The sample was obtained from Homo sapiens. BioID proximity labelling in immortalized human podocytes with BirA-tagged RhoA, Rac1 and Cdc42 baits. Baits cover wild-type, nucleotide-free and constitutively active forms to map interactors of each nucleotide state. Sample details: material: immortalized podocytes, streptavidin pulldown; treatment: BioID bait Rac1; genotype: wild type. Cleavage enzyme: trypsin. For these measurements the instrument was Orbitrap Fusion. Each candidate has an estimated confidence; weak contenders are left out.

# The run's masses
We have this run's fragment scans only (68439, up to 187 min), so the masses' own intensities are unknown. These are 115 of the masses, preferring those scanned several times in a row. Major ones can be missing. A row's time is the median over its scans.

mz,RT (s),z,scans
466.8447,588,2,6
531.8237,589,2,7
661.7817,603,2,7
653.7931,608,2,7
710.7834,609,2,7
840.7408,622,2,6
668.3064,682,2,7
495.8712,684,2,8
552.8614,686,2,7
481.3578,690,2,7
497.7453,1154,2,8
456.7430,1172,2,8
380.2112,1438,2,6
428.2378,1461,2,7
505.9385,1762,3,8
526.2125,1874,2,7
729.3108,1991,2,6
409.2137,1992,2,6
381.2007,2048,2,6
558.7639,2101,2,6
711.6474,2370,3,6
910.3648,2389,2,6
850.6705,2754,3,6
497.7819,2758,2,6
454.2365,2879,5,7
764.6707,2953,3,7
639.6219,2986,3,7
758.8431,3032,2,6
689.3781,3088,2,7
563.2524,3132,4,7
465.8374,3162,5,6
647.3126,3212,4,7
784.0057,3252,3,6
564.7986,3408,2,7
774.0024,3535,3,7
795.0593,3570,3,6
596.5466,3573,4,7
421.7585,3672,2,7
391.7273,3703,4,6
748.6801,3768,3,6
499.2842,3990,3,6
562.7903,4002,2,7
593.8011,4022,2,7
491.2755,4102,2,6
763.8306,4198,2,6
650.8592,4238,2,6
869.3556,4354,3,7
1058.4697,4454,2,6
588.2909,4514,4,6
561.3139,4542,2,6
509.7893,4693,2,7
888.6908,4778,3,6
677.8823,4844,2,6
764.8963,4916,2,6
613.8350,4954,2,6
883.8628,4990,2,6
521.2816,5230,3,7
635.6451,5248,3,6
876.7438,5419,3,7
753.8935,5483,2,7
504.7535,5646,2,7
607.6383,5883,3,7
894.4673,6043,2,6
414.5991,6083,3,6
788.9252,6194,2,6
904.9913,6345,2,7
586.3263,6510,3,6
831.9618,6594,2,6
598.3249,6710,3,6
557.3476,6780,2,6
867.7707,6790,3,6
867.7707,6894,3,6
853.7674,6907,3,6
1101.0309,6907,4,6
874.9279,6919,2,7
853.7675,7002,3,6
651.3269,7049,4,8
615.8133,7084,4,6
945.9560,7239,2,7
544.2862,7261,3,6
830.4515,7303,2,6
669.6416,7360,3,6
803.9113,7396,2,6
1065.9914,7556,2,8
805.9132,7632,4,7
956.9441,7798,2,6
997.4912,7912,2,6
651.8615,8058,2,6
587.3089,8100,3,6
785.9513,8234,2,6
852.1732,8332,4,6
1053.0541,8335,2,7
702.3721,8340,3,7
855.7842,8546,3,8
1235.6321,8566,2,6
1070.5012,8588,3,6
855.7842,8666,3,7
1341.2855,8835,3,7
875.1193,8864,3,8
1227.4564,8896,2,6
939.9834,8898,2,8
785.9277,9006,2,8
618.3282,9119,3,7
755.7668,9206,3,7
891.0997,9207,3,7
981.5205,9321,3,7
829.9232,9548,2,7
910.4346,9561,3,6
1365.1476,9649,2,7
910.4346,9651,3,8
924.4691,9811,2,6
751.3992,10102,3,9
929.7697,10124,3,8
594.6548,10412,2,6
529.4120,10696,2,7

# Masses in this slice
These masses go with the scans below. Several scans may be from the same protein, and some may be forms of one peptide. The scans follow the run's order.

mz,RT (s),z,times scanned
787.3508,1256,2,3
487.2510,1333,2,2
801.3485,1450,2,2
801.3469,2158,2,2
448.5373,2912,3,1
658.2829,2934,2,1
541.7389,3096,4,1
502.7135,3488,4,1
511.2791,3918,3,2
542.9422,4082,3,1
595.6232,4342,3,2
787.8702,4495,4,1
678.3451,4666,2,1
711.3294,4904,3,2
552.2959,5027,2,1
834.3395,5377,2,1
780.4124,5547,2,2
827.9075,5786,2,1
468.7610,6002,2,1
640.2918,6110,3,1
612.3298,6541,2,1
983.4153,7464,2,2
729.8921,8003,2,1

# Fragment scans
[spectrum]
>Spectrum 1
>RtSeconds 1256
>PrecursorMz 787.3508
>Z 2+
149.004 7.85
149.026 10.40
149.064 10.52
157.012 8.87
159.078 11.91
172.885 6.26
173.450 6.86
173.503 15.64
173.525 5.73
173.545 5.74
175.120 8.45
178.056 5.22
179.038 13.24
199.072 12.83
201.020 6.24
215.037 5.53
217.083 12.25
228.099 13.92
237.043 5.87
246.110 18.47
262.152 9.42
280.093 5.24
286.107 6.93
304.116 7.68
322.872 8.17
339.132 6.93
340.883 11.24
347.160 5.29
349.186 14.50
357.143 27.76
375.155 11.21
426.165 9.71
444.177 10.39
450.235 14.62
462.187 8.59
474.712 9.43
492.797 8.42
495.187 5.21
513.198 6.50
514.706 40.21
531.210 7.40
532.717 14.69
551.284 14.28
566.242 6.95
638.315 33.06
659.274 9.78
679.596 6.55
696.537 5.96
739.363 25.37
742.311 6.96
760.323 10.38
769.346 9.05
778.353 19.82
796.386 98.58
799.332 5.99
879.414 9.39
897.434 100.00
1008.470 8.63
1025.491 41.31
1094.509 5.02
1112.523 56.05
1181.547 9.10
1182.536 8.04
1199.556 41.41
Top candidate: TGSESSQTGTSTTSSR (prob. 99%)
Labelled peaks: 175.120 y1, 262.152 y2, 349.186 y3, 450.235 y4, 551.284 y5, 638.315 y6, 739.363 y7, 796.386 y8, 897.434 y9, 1025.491 y10, 1112.523 y11, 1199.556 y12, 159.078 b2, 246.110 b3, 375.155 b4, 462.187 b5, 879.414 y9-H2O, 1008.470 y10-NH3, 1094.509 y11-H2O, 1181.547 y12-H2O, 1182.536 y12-NH3, 228.099 b3-H2O, 357.143 b4-H2O, 444.177 b5-H2O, 531.210 b6-H2O, 659.274 b7-H2O, 760.323 b8-H2O, 347.160 a4, 778.353 prec-H2O 2+, 199.072 int SE-H2O, 217.083 int SE, 286.107 int SES-H2O, 304.116 int SES

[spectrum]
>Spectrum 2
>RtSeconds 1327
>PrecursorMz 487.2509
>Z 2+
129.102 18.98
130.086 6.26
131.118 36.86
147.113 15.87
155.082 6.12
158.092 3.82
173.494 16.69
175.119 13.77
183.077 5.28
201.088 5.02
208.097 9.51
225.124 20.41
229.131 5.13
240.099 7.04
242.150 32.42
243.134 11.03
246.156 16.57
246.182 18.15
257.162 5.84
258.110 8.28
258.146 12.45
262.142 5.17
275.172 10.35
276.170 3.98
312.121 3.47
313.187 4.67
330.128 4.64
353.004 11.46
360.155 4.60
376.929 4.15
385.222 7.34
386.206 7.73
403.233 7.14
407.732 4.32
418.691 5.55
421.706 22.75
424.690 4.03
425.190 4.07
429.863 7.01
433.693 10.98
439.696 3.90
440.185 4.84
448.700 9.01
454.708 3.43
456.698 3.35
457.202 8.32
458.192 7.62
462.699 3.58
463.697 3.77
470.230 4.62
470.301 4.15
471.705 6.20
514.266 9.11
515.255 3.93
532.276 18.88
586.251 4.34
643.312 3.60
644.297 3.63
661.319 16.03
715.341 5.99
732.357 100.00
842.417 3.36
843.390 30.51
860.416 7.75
Top candidate: LQAEEQQK (prob. 99%)
Labelled peaks: 147.113 y1, 275.172 y2, 403.233 y3, 532.276 y4, 661.319 y5, 732.357 y6, 860.416 y7, 242.150 b2, 313.187 b3, 129.102 y1-H2O, 130.086 y1-NH3, 257.162 y2-H2O, 258.146 y2-NH3, 385.222 y3-H2O, 386.206 y3-NH3, 514.266 y4-H2O, 643.312 y5-H2O, 644.297 y5-NH3, 843.390 y7-NH3, 421.706 y7-H2O 2+, 225.124 b2-NH3, 183.077 int AE-H2O, 201.088 int AE, 240.099 int EQ-H2O, 258.110 int EQ, 458.192 int QAEE

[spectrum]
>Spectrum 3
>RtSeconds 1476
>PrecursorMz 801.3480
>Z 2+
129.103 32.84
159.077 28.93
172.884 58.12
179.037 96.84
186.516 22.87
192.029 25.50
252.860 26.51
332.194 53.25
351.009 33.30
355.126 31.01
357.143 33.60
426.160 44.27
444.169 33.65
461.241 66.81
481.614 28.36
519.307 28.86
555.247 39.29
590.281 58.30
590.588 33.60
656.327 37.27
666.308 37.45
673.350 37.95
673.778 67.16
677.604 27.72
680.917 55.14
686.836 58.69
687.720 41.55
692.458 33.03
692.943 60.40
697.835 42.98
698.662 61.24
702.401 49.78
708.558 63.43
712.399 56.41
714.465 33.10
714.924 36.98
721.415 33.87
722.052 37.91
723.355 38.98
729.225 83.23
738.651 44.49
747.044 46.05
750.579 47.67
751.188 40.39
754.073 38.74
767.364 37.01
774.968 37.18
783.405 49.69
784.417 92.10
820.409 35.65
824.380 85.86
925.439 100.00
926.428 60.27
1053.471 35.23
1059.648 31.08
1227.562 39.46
Top candidate: TGSESSQTGTS[+27.9949]TTSSR (prob. 10%); TGSESSQTGTSTTS[+27.9949]SR (prob. 10%); TGSESSQTGTSTTSS[+27.9949]R (prob. 10%); other (prob. 70%)
The doubt is over which residue is modified.
Labelled peaks under the best match: 666.308 y6, 767.364 y7, 824.380 y8, 925.439 y9, 1053.471 y10, 1227.562 y12, 159.077 b2, 357.143 b4-H2O, 444.169 b5-H2O

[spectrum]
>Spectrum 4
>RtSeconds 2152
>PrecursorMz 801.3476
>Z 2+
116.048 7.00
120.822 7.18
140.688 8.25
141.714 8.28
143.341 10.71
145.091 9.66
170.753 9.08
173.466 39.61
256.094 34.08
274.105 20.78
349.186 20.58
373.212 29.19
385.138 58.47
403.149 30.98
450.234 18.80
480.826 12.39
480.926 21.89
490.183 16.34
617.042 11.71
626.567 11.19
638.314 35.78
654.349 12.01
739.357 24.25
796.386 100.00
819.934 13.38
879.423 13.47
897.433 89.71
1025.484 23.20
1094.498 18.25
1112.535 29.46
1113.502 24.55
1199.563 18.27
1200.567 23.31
Relative to scan 1, this peptide measures about 27.99 Da heavier. Shared peaks include scan 1's y4, y6, y7, y8, y9, y10, y11 and y12. Moved by the same mass: that scan's b3 to 274.105, b4 to 403.149, b5 to 490.183.
Top candidate: [+27.9949]-TGSESSQTGTSTTSSR (prob. 85%); other (prob. 15%)
Labelled peaks: 349.186 y3, 450.234 y4, 638.314 y6, 739.357 y7, 796.386 y8, 897.433 y9, 1025.484 y10, 1112.535 y11, 1199.563 y12, 274.105 b3, 403.149 b4, 490.183 b5, 879.423 y9-H2O, 1094.498 y11-H2O, 256.094 b3-H2O, 385.138 b4-H2O, 1200.567 y12 iso1

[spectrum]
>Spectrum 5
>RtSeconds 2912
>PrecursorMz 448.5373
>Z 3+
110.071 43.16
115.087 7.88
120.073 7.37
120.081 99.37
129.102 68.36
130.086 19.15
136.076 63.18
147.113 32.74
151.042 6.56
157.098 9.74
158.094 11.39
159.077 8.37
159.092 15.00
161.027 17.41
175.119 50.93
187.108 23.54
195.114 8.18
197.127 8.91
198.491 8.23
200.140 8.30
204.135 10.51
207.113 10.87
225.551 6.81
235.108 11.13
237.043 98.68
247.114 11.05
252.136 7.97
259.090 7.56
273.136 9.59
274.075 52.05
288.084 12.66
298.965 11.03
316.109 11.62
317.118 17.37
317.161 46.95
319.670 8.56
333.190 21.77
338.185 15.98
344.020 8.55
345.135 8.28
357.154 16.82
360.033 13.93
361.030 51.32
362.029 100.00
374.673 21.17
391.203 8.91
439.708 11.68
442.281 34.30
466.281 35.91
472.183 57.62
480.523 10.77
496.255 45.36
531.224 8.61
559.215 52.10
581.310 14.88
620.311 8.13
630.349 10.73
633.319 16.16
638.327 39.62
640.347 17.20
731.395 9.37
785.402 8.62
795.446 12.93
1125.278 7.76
Top candidate: [+27.9949]-RGDDSFGDKYR (prob. 85%); other (prob. 15%)
Labelled peaks: 175.119 y1, 338.185 y2, 466.281 y3, 581.310 y4, 638.327 y5, 319.670 y5 2+, 785.402 y6, 357.154 b3, 472.183 b4, 559.215 b5, 158.094 y1-NH3, 620.311 y5-H2O, 345.135 b6-NH3 2+, 531.224 a5, 288.084 int GDD, 120.081 imm F, 136.076 imm Y

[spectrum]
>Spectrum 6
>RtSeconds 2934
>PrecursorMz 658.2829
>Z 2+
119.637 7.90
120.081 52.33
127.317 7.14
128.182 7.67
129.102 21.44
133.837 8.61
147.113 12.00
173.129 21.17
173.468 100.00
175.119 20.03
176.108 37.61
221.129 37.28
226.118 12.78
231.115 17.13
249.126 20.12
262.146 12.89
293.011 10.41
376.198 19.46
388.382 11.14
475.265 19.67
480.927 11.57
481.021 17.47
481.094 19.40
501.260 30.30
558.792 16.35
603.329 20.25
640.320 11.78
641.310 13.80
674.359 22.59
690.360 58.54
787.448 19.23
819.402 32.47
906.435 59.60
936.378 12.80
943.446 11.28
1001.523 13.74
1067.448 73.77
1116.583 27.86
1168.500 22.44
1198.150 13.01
Top candidate: FTC[+58.0055]SESQVNSR (prob. 99%)
Labelled peaks: 175.119 y1, 376.198 y3, 475.265 y4, 603.329 y5, 690.360 y6, 819.402 y7, 906.435 y8, 1067.448 y9, 1168.500 y10, 249.126 b2, 231.115 b2-H2O, 221.129 a2, 120.081 imm F

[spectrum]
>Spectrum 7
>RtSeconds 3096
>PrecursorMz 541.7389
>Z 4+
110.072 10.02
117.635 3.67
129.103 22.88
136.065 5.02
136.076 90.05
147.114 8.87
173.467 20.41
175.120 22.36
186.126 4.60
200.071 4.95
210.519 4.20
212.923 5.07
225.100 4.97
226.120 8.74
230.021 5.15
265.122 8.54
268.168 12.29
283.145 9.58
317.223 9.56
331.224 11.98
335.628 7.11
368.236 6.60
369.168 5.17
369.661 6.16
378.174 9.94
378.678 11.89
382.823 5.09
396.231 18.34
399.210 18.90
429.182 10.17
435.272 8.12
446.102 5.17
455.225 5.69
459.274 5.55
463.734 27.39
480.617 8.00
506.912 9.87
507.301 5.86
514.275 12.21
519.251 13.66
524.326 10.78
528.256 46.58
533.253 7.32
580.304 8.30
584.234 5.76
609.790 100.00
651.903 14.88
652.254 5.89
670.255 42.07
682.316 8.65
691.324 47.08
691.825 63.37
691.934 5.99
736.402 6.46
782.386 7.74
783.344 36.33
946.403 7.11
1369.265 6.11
Top candidate: DSSHNELYYEEAEHERR (prob. 99%)
Labelled peaks: 175.120 y1, 331.224 y2, 399.210 y6 2+, 463.734 y7 2+, 528.256 y8 2+, 609.790 y9 2+, 691.324 y10 2+, 670.255 b6, 335.628 b6 2+, 783.344 b7, 946.403 b8, 580.304 y4-NH3, 455.225 y7-NH3 2+, 519.251 y8-H2O 2+, 682.316 y10-H2O 2+, 652.254 b6-H2O, 225.100 int SH, 110.072 imm H, 136.076 imm Y, 691.825 y10 2+ iso1

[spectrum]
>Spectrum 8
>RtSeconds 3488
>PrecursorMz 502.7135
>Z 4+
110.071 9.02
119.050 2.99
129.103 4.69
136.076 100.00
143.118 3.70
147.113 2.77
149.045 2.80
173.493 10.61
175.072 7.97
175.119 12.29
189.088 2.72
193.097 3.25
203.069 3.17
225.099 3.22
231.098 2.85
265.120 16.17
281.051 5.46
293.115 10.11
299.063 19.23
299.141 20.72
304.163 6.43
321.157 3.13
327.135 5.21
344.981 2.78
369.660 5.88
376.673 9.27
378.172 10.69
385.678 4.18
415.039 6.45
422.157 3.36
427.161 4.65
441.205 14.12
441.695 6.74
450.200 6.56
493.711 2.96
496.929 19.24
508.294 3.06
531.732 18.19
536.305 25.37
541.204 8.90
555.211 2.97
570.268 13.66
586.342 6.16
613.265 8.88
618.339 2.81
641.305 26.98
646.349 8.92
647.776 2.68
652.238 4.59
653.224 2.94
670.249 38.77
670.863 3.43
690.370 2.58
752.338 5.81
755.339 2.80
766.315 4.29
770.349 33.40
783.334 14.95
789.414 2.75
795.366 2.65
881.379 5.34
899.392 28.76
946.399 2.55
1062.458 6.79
Relative to scan 7, this peptide measures about 156.10 Da lighter. The peaks in common include scan 7's b6, b7, b8 and y1. Shifted by that mass, divided by the ion's charge: that scan's y6 2+ to 321.157 (y5 2+ here), y7 2+ to 385.678 (y6 2+ here), y8 2+ to 450.200 (y7 2+ here), y9 2+ to 531.732 (y8 2+ here), y10 2+ to 613.265 (y9 2+ here).
Top candidate: DSSHNELYYEEAEHER (prob. 99%)
Labelled peaks: 175.119 y1, 304.163 y2, 570.268 y4, 641.305 y5, 321.157 y5 2+, 770.349 y6, 385.678 y6 2+, 899.392 y7, 450.200 y7 2+, 1062.458 y8, 531.732 y8 2+, 613.265 y9 2+, 203.069 b2, 427.161 b4, 541.204 b5, 670.249 b6, 783.334 b7, 946.399 b8, 752.338 y6-H2O, 376.673 y6-H2O 2+, 881.379 y7-H2O, 652.238 b6-H2O, 653.224 b6-NH3, 175.072 a2, 755.339 a7, 225.099 int SH, 265.120 int YE-CO, 293.115 int YE, 299.141 int YY-CO, 327.135 int YY, 422.157 int YEE, 110.071 imm H, 136.076 imm Y

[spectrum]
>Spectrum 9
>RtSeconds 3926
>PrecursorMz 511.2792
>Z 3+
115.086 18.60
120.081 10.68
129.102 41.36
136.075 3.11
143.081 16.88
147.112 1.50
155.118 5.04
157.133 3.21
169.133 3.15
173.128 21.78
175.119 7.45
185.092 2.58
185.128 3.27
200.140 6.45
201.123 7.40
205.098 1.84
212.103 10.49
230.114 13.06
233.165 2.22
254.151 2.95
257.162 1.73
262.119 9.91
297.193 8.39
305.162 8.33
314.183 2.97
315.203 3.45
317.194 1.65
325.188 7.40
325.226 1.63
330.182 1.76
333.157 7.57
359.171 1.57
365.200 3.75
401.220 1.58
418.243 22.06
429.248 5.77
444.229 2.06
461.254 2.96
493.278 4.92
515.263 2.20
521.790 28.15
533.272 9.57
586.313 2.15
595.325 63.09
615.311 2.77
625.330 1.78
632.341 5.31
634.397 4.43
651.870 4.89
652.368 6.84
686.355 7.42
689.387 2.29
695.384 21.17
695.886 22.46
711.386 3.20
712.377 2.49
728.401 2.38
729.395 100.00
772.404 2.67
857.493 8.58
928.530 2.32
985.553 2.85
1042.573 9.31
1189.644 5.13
Top candidate: AASIFGGAKPVDTAAR (prob. 99%)
Labelled peaks: 175.119 y1, 317.194 y3, 418.243 y4, 533.272 y5, 632.341 y6, 729.395 y7, 365.200 y7 2+, 857.493 y8, 429.248 y8 2+, 928.530 y9, 985.553 y10, 493.278 y10 2+, 1042.573 y11, 521.790 y11 2+, 1189.644 y12, 595.325 y12 2+, 651.870 y13 2+, 695.384 y14 2+, 143.081 b2, 230.114 b3, 401.220 y4-NH3, 515.263 y5-H2O, 615.311 y6-NH3, 711.386 y7-H2O, 712.377 y7-NH3, 586.313 y12-H2O 2+, 212.103 b3-H2O, 325.188 b4-H2O, 115.086 a2, 173.128 int SI-CO, 200.140 int AK, 201.123 int SI, 205.098 int FG, 257.162 int GAK, 262.119 int FGG, 297.193 int AKP, 314.183 int GGAK, 325.226 int KPV, 333.157 int FGGA, 120.081 imm F, 652.368 y13 2+ iso1, 695.886 y14 2+ iso1

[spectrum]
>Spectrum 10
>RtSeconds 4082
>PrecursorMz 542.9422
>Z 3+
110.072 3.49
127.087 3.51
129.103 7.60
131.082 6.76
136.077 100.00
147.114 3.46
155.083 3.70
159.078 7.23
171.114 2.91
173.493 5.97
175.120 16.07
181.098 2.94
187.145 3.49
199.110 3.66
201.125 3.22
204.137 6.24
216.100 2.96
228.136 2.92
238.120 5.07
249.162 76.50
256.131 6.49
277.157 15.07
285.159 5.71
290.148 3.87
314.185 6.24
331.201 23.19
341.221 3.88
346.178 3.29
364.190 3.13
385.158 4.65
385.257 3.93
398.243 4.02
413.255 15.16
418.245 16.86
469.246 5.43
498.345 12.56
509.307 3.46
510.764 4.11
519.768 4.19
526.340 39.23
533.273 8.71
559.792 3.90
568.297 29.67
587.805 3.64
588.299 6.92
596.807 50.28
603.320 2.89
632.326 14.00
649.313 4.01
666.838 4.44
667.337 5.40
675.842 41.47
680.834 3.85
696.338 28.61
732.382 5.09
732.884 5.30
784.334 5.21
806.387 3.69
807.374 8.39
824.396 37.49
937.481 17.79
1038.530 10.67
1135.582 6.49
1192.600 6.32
Top candidate: YLSAGPTLQYDKDR (prob. 99%)
Labelled peaks: 175.120 y1, 290.148 y2, 418.245 y3, 533.273 y4, 696.338 y5, 824.396 y6, 937.481 y7, 469.246 y7 2+, 1038.530 y8, 519.768 y8 2+, 1135.582 y9, 568.297 y9 2+, 1192.600 y10, 596.807 y10 2+, 632.326 y11 2+, 675.842 y12 2+, 732.382 y13 2+, 277.157 b2, 364.190 b3, 806.387 y6-H2O, 807.374 y6-NH3, 510.764 y8-H2O 2+, 587.805 y10-H2O 2+, 588.299 y10-NH3 2+, 666.838 y12-H2O 2+, 346.178 b3-H2O, 249.162 a2, 127.087 int GP-CO, 131.082 int SA-CO, 155.083 int GP, 159.078 int SA, 171.114 int PT-CO, 181.098 int PT-H2O, 199.110 int PT, 201.125 int LS, 216.100 int SAG, 238.120 int GPT-H2O, 256.131 int GPT, 603.320 int PTLQY, 136.077 imm Y, 667.337 y12-H2O 2+ iso1, 732.884 y13 2+ iso1

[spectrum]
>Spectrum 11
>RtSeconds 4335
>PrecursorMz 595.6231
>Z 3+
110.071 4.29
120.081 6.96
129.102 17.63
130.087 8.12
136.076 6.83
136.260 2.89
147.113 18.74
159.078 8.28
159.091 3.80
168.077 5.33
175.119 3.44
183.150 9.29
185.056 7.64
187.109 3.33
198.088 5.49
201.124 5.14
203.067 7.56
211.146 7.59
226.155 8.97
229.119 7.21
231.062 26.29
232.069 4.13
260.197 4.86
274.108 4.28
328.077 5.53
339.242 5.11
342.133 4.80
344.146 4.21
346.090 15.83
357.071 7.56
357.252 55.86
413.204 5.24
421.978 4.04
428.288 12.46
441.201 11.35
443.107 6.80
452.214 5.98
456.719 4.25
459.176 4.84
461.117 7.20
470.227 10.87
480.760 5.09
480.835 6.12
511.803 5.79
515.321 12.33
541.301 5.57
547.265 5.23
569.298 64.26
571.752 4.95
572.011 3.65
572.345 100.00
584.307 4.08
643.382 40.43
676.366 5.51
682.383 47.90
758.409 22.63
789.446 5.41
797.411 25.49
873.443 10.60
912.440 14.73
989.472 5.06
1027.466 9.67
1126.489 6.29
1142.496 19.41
Top candidate: KPEDVLDDDDAGSAPLK (prob. 99%)
Labelled peaks: 147.113 y1, 260.197 y2, 357.252 y3, 428.288 y4, 515.321 y5, 572.345 y6, 643.382 y7, 758.409 y8, 873.443 y9, 226.155 b2, 470.227 b4, 569.298 b5, 682.383 b6, 797.411 b7, 912.440 b8, 456.719 b8 2+, 1027.466 b9, 1142.496 b10, 571.752 b10 2+, 129.102 y1-H2O, 130.087 y1-NH3, 339.242 y3-H2O, 452.214 b4-H2O, 541.301 a5, 159.078 int SA, 183.150 int PL-CO, 201.124 int LD-CO, 203.067 int DD-CO, 211.146 int PL, 229.119 int LD, 231.062 int DD, 342.133 int PED, 344.146 int EDV, 346.090 int DDD, 441.201 int PEDV, 459.176 int LDDD, 461.117 int DDDD

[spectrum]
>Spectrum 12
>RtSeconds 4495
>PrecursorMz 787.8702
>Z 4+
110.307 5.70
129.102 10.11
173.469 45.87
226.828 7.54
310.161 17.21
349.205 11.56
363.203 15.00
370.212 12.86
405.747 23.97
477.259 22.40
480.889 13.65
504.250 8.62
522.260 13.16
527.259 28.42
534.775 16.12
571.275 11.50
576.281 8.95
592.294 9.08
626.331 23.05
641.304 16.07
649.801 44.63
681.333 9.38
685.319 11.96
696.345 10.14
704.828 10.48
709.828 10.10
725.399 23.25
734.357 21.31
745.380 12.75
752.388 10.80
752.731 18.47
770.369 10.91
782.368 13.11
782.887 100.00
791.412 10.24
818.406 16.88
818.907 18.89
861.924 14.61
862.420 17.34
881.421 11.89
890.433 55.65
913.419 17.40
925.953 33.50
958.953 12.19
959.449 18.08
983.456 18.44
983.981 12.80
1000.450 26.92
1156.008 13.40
Top candidate: RKPEDVLDDDDAGSAPLK[+226.0776]SSGQHQNDK (prob. 90%)
Labelled peaks: 504.250 y4, 641.304 y5, 913.419 y8, 1000.450 y9, 734.357 y11 2+, 782.887 y12 2+, 522.260 y12 3+, 818.406 y13 2+, 861.924 y14 2+, 890.433 y15 2+, 925.953 y16 2+, 983.456 y17 2+, 1156.008 y20 2+, 626.331 b5, 725.399 b6, 363.203 b6 2+, 477.259 b8 2+, 534.775 b9 2+, 592.294 b10 2+, 649.801 b11 2+, 685.319 b12 2+, 129.102 y1-H2O, 881.421 y15-H2O 2+, 704.828 b13-H2O 2+, 818.907 y13 2+ iso1, 862.420 y14 2+ iso1

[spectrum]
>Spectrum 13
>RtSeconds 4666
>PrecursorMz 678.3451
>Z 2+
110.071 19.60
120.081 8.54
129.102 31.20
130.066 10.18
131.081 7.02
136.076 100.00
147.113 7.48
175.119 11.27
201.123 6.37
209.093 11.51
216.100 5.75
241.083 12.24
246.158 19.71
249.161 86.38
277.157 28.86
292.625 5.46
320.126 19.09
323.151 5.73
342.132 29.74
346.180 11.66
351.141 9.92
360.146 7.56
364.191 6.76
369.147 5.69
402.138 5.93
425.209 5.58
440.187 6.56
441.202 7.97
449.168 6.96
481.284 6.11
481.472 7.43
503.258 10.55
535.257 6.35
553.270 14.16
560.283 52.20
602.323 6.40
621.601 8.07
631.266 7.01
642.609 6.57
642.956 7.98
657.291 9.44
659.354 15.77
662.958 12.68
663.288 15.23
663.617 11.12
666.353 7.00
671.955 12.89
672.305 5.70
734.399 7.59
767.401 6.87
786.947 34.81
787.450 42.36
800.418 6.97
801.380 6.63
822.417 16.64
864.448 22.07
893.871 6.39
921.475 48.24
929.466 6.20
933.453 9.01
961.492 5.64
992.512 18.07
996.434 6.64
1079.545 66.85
Compared with scan 10, the neutral mass is about 271.13 Da lighter. Shared peaks include that scan's b2 and b3. Shifted by that mass: scan 10's y3 to 147.113 (y1 here), y5 to 425.209 (y3 here), y6 to 553.270 (y4 here), y7 to 666.353 (y5 here), y8 to 767.401 (y6 here).
Top candidate: YLSAGPTLQYDK (prob. 99%)
Labelled peaks: 147.113 y1, 425.209 y3, 553.270 y4, 666.353 y5, 767.401 y6, 864.448 y7, 921.475 y8, 992.512 y9, 1079.545 y10, 277.157 b2, 364.191 b3, 129.102 y1-H2O, 535.257 y4-H2O, 346.180 b3-H2O, 249.161 a2, 201.123 int LS, 216.100 int SAG, 136.076 imm Y

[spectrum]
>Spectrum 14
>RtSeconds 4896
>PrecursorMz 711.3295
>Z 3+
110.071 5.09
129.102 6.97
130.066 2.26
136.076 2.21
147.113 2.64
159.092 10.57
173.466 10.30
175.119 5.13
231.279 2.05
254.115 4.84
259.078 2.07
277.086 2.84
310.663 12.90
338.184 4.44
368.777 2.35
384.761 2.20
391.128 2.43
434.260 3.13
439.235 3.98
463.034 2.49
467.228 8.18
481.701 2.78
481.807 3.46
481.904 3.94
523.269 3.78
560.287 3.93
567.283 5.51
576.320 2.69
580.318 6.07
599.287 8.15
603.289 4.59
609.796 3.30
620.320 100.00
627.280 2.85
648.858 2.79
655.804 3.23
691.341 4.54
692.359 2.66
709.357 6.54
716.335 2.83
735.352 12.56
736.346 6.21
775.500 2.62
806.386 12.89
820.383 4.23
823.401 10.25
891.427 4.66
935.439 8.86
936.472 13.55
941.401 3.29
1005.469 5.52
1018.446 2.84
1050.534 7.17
Top candidate: SELHIENLNM[+15.9949]EADPGQYR (prob. 99%)
Labelled peaks: 175.119 y1, 338.184 y2, 523.269 y4, 620.320 y5, 310.663 y5 2+, 735.352 y6, 806.386 y7, 935.439 y8, 467.228 b4, 580.318 b5, 709.357 b6, 823.401 b7, 936.472 b8, 1050.534 b9, 599.287 b10 2+, 603.289 y5-NH3, 691.341 b6-H2O, 439.235 a4, 259.078 int M[+15.9949]E-H2O, 277.086 int M[+15.9949]E, 391.128 int NM[+15.9949]E, 110.071 imm H, 136.076 imm Y

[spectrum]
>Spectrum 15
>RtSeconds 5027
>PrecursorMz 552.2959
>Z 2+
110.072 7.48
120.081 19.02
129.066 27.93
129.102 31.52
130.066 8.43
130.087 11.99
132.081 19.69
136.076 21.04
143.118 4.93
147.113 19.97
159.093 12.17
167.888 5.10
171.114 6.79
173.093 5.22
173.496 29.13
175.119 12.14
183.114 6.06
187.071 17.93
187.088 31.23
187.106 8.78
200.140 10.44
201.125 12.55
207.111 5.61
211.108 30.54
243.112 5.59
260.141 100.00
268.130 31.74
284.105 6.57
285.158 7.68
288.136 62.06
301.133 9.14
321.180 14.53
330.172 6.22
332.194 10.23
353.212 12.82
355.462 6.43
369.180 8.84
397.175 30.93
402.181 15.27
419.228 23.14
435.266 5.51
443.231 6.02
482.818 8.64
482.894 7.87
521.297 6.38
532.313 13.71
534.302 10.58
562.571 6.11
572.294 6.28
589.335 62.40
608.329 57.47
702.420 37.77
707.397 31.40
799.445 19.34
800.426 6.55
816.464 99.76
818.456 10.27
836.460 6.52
Top candidate: TWNLGLSNAK (prob. 99%)
Labelled peaks: 147.113 y1, 332.194 y3, 419.228 y4, 532.313 y5, 589.335 y6, 702.420 y7, 816.464 y8, 288.136 b2, 402.181 b3, 129.102 y1-H2O, 130.087 y1-NH3, 200.140 y2-H2O, 201.125 y2-NH3, 799.445 y8-NH3, 260.141 a2, 143.118 int LG-CO, 171.114 int LG, 285.158 int NLG, 301.133 int WN, 159.093 imm W

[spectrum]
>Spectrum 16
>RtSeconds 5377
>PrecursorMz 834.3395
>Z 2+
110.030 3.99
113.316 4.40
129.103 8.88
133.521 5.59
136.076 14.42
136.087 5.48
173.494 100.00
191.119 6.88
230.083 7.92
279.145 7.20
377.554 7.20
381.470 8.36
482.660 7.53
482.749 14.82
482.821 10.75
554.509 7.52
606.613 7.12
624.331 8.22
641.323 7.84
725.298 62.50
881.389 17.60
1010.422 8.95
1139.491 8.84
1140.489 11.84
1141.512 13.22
Top candidate: AFYM[+15.9949]EEGVPYC[+58.0055]ER (prob. 90%)
Labelled peaks: 725.298 y5, 881.389 y7, 1010.422 y8, 191.119 a2, 136.076 imm Y

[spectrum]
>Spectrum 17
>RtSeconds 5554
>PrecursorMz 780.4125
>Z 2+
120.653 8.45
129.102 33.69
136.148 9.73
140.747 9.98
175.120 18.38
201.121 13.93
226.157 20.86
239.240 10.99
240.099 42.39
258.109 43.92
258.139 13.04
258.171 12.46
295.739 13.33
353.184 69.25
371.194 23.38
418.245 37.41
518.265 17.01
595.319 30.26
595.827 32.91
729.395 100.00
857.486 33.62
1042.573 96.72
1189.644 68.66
Top candidate: [+27.9949]-AASIFGGAKPVDTAAR (prob. 40%); other (prob. 60%)
Labelled peaks: 175.120 y1, 418.245 y4, 729.395 y7, 857.486 y8, 1042.573 y11, 1189.644 y12, 595.319 y12 2+, 258.109 b3, 371.194 b4, 518.265 b5, 240.099 b3-H2O, 353.184 b4-H2O, 226.157 int KP

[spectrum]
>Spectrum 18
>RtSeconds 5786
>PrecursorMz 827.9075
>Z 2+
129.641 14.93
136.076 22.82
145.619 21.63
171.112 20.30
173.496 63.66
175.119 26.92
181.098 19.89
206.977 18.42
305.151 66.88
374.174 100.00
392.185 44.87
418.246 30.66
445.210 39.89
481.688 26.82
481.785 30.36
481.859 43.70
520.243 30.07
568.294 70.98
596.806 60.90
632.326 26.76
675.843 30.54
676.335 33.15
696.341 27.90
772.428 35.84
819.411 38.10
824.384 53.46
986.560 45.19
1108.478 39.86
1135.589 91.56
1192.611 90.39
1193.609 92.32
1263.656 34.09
Compared with scan 10, this peptide measures about 28.00 Da heavier. Shared peaks include that scan's y5, y6, y9, y9 2+, y10, y10 2+, y11 2+ and y12 2+. Shifted by that mass: scan 10's b2 to 305.151, b3 to 392.185.
Top candidate: [+27.9949]-YLSAGPTLQYDKDR (prob. 90%)
Labelled peaks: 175.119 y1, 418.246 y3, 696.341 y5, 824.384 y6, 1135.589 y9, 568.294 y9 2+, 1192.611 y10, 596.806 y10 2+, 1263.656 y11, 632.326 y11 2+, 675.843 y12 2+, 305.151 b2, 392.185 b3, 520.243 b5, 374.174 b3-H2O, 445.210 b4-H2O, 819.411 prec-NH3 2+, 136.076 imm Y, 1193.609 y10 iso1

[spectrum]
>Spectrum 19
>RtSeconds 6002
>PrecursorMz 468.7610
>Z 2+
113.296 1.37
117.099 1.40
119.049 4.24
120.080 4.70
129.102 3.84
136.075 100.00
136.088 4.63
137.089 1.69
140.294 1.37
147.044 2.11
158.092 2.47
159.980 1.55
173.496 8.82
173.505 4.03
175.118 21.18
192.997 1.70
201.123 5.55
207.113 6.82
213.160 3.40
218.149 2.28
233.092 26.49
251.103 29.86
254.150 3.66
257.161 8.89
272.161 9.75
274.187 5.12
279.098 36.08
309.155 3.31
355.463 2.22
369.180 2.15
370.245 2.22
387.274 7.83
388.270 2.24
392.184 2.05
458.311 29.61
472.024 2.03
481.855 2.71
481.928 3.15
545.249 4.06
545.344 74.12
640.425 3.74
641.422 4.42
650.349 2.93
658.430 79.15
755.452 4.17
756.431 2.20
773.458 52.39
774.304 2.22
Top candidate: YDLSALVR (prob. 99%)
Labelled peaks: 175.118 y1, 274.187 y2, 387.274 y3, 458.311 y4, 545.344 y5, 658.430 y6, 773.458 y7, 279.098 b2, 392.184 b3, 158.092 y1-NH3, 257.161 y2-NH3, 370.245 y3-NH3, 640.425 y6-H2O, 755.452 y7-H2O, 756.431 y7-NH3, 251.103 a2, 201.123 int LS, 213.160 int LV, 254.150 int LSA-H2O, 272.161 int LSA, 136.075 imm Y

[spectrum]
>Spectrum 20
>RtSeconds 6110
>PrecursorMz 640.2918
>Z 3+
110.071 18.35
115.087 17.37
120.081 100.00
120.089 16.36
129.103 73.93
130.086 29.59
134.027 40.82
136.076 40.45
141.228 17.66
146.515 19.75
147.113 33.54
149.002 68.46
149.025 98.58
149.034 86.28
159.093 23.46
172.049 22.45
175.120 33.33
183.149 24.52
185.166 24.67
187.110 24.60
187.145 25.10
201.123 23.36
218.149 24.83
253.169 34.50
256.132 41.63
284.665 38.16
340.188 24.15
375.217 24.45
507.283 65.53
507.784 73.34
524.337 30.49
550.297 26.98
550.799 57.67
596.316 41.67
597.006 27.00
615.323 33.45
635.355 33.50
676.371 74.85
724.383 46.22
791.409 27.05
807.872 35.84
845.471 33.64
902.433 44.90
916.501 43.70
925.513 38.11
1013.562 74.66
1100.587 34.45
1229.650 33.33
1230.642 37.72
Top candidate: N[+0.9840]GC[+58.0055]GGEIESPASSFHVLR (prob. 90%)
Labelled peaks: 175.120 y1, 524.337 y4, 845.471 y7, 916.501 y8, 1013.562 y9, 507.283 y9 2+, 1100.587 y10, 550.799 y10 2+, 1229.650 y11, 615.323 y11 2+, 902.433 y17 2+, 256.132 int SPA, 110.071 imm H, 120.081 imm F, 507.784 y9 2+ iso1

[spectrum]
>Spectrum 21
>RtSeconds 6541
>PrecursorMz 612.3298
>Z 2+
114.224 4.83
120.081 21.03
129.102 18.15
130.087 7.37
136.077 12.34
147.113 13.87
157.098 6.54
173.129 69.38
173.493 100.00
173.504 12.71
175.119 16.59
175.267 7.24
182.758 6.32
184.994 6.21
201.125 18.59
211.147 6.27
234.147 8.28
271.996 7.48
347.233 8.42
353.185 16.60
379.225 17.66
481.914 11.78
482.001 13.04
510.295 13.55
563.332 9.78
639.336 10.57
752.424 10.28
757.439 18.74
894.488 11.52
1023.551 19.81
Top candidate: SIEAALEYISK (prob. 99%)
Labelled peaks: 147.113 y1, 234.147 y2, 347.233 y3, 510.295 y4, 639.336 y5, 752.424 y6, 894.488 y8, 1023.551 y9, 201.125 b2, 129.102 y1-H2O, 130.087 y1-NH3, 173.129 a2, 136.077 imm Y

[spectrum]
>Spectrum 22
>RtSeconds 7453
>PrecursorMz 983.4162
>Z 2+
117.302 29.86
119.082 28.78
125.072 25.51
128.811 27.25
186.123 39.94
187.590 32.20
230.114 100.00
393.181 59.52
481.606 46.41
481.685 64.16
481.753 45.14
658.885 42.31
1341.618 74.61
Top candidate: TQYAC[+58.0055]PPFDLTEC[+58.0055]SFK (prob. 60%); other (prob. 40%)
Labelled peaks: 1341.618 y11, 230.114 b2, 393.181 b3

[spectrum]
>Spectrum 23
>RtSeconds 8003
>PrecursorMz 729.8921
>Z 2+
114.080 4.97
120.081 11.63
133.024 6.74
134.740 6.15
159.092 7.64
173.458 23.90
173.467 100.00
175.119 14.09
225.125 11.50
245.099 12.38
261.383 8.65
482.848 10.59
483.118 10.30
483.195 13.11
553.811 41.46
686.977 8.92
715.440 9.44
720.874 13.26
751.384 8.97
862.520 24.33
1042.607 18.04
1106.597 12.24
Top candidate: [-17.0265]-QLQPM[+15.9949]FTLQVVR (prob. 90%)
Labelled peaks: 175.119 y1, 715.440 y6, 862.520 y7, 1106.597 y9, 553.811 y9 2+, 225.125 b2, 1042.607 y9-CH4SO, 720.874 prec-H2O 2+, 120.081 imm F

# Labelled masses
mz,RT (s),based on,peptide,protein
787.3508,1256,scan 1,TGSESSQTGTSTTSSR,EIF4B
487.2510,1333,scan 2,LQAEEQQK,VANGL1
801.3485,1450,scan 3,TGSESSQTGTS[+27.9949]TTSSR (only a guess),"EIF4B, if the peptide is right"
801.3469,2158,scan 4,[+27.9949]-TGSESSQTGTSTTSSR,EIF4B
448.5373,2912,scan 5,[+27.9949]-RGDDSFGDKYR,EIF4B
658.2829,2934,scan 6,FTC[+58.0055]SESQVNSR,IGF2R
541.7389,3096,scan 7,DSSHNELYYEEAEHERR,VANGL1
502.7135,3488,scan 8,DSSHNELYYEEAEHER,VANGL1
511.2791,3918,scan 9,AASIFGGAKPVDTAAR,EIF4B
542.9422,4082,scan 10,YLSAGPTLQYDKDR,VANGL1
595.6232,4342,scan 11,KPEDVLDDDDAGSAPLK,BSG
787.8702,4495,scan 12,RKPEDVLDDDDAGSAPLK[+226.0776]SSGQHQNDK,BSG
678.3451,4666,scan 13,YLSAGPTLQYDK,VANGL1
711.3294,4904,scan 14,SELHIENLNM[+15.9949]EADPGQYR,BSG
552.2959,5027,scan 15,TWNLGLSNAK,IGF2R
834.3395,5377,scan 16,AFYM[+15.9949]EEGVPYC[+58.0055]ER,PDLIM7
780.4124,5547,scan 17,[+27.9949]-AASIFGGAKPVDTAAR (only a guess),"EIF4B, if the peptide is right"
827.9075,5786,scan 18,[+27.9949]-YLSAGPTLQYDKDR,VANGL1
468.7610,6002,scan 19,YDLSALVR,IGF2R
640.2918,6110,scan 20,N[+0.9840]GC[+58.0055]GGEIESPASSFHVLR,ITGB5
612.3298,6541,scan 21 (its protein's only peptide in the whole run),SIEAALEYISK,LATS2 (rests on one peptide)
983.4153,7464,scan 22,TQYAC[+58.0055]PPFDLTEC[+58.0055]SFK (uncertain),"IGF2R, if the peptide is right"
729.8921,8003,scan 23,[-17.0265]-QLQPM[+15.9949]FTLQVVR,VANGL1

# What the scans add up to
- Scans 1, 4, 5 and 9: 3 peptides of Eukaryotic translation initiation factor 4B (EIF4B, P23588). These scans cover residues 215-225, 357-372 and 420-435 of its 611 residues. Scans 3 and 17 may belong here too.
- Scans 2, 7, 8, 10, 13, 18 and 23: 6 peptides of Vang-like protein 1 (VANGL1, Q8TAA9). These scans cover residues 245-256, 337-353, 375-382 and 444-457 of its 524 residues.
- Scans 6, 15 and 19: 3 peptides of Cation-independent mannose-6-phosphate receptor (IGF2R, P11717). These scans cover residues 484-491, 688-697 and 1474-1484 of its 2491 residues. Scan 22 may belong here too.
- Scans 11, 12 and 14: 3 peptides of Basigin (BSG, P35613). These scans cover residues 283-300 and 349-375 of its 385 residues.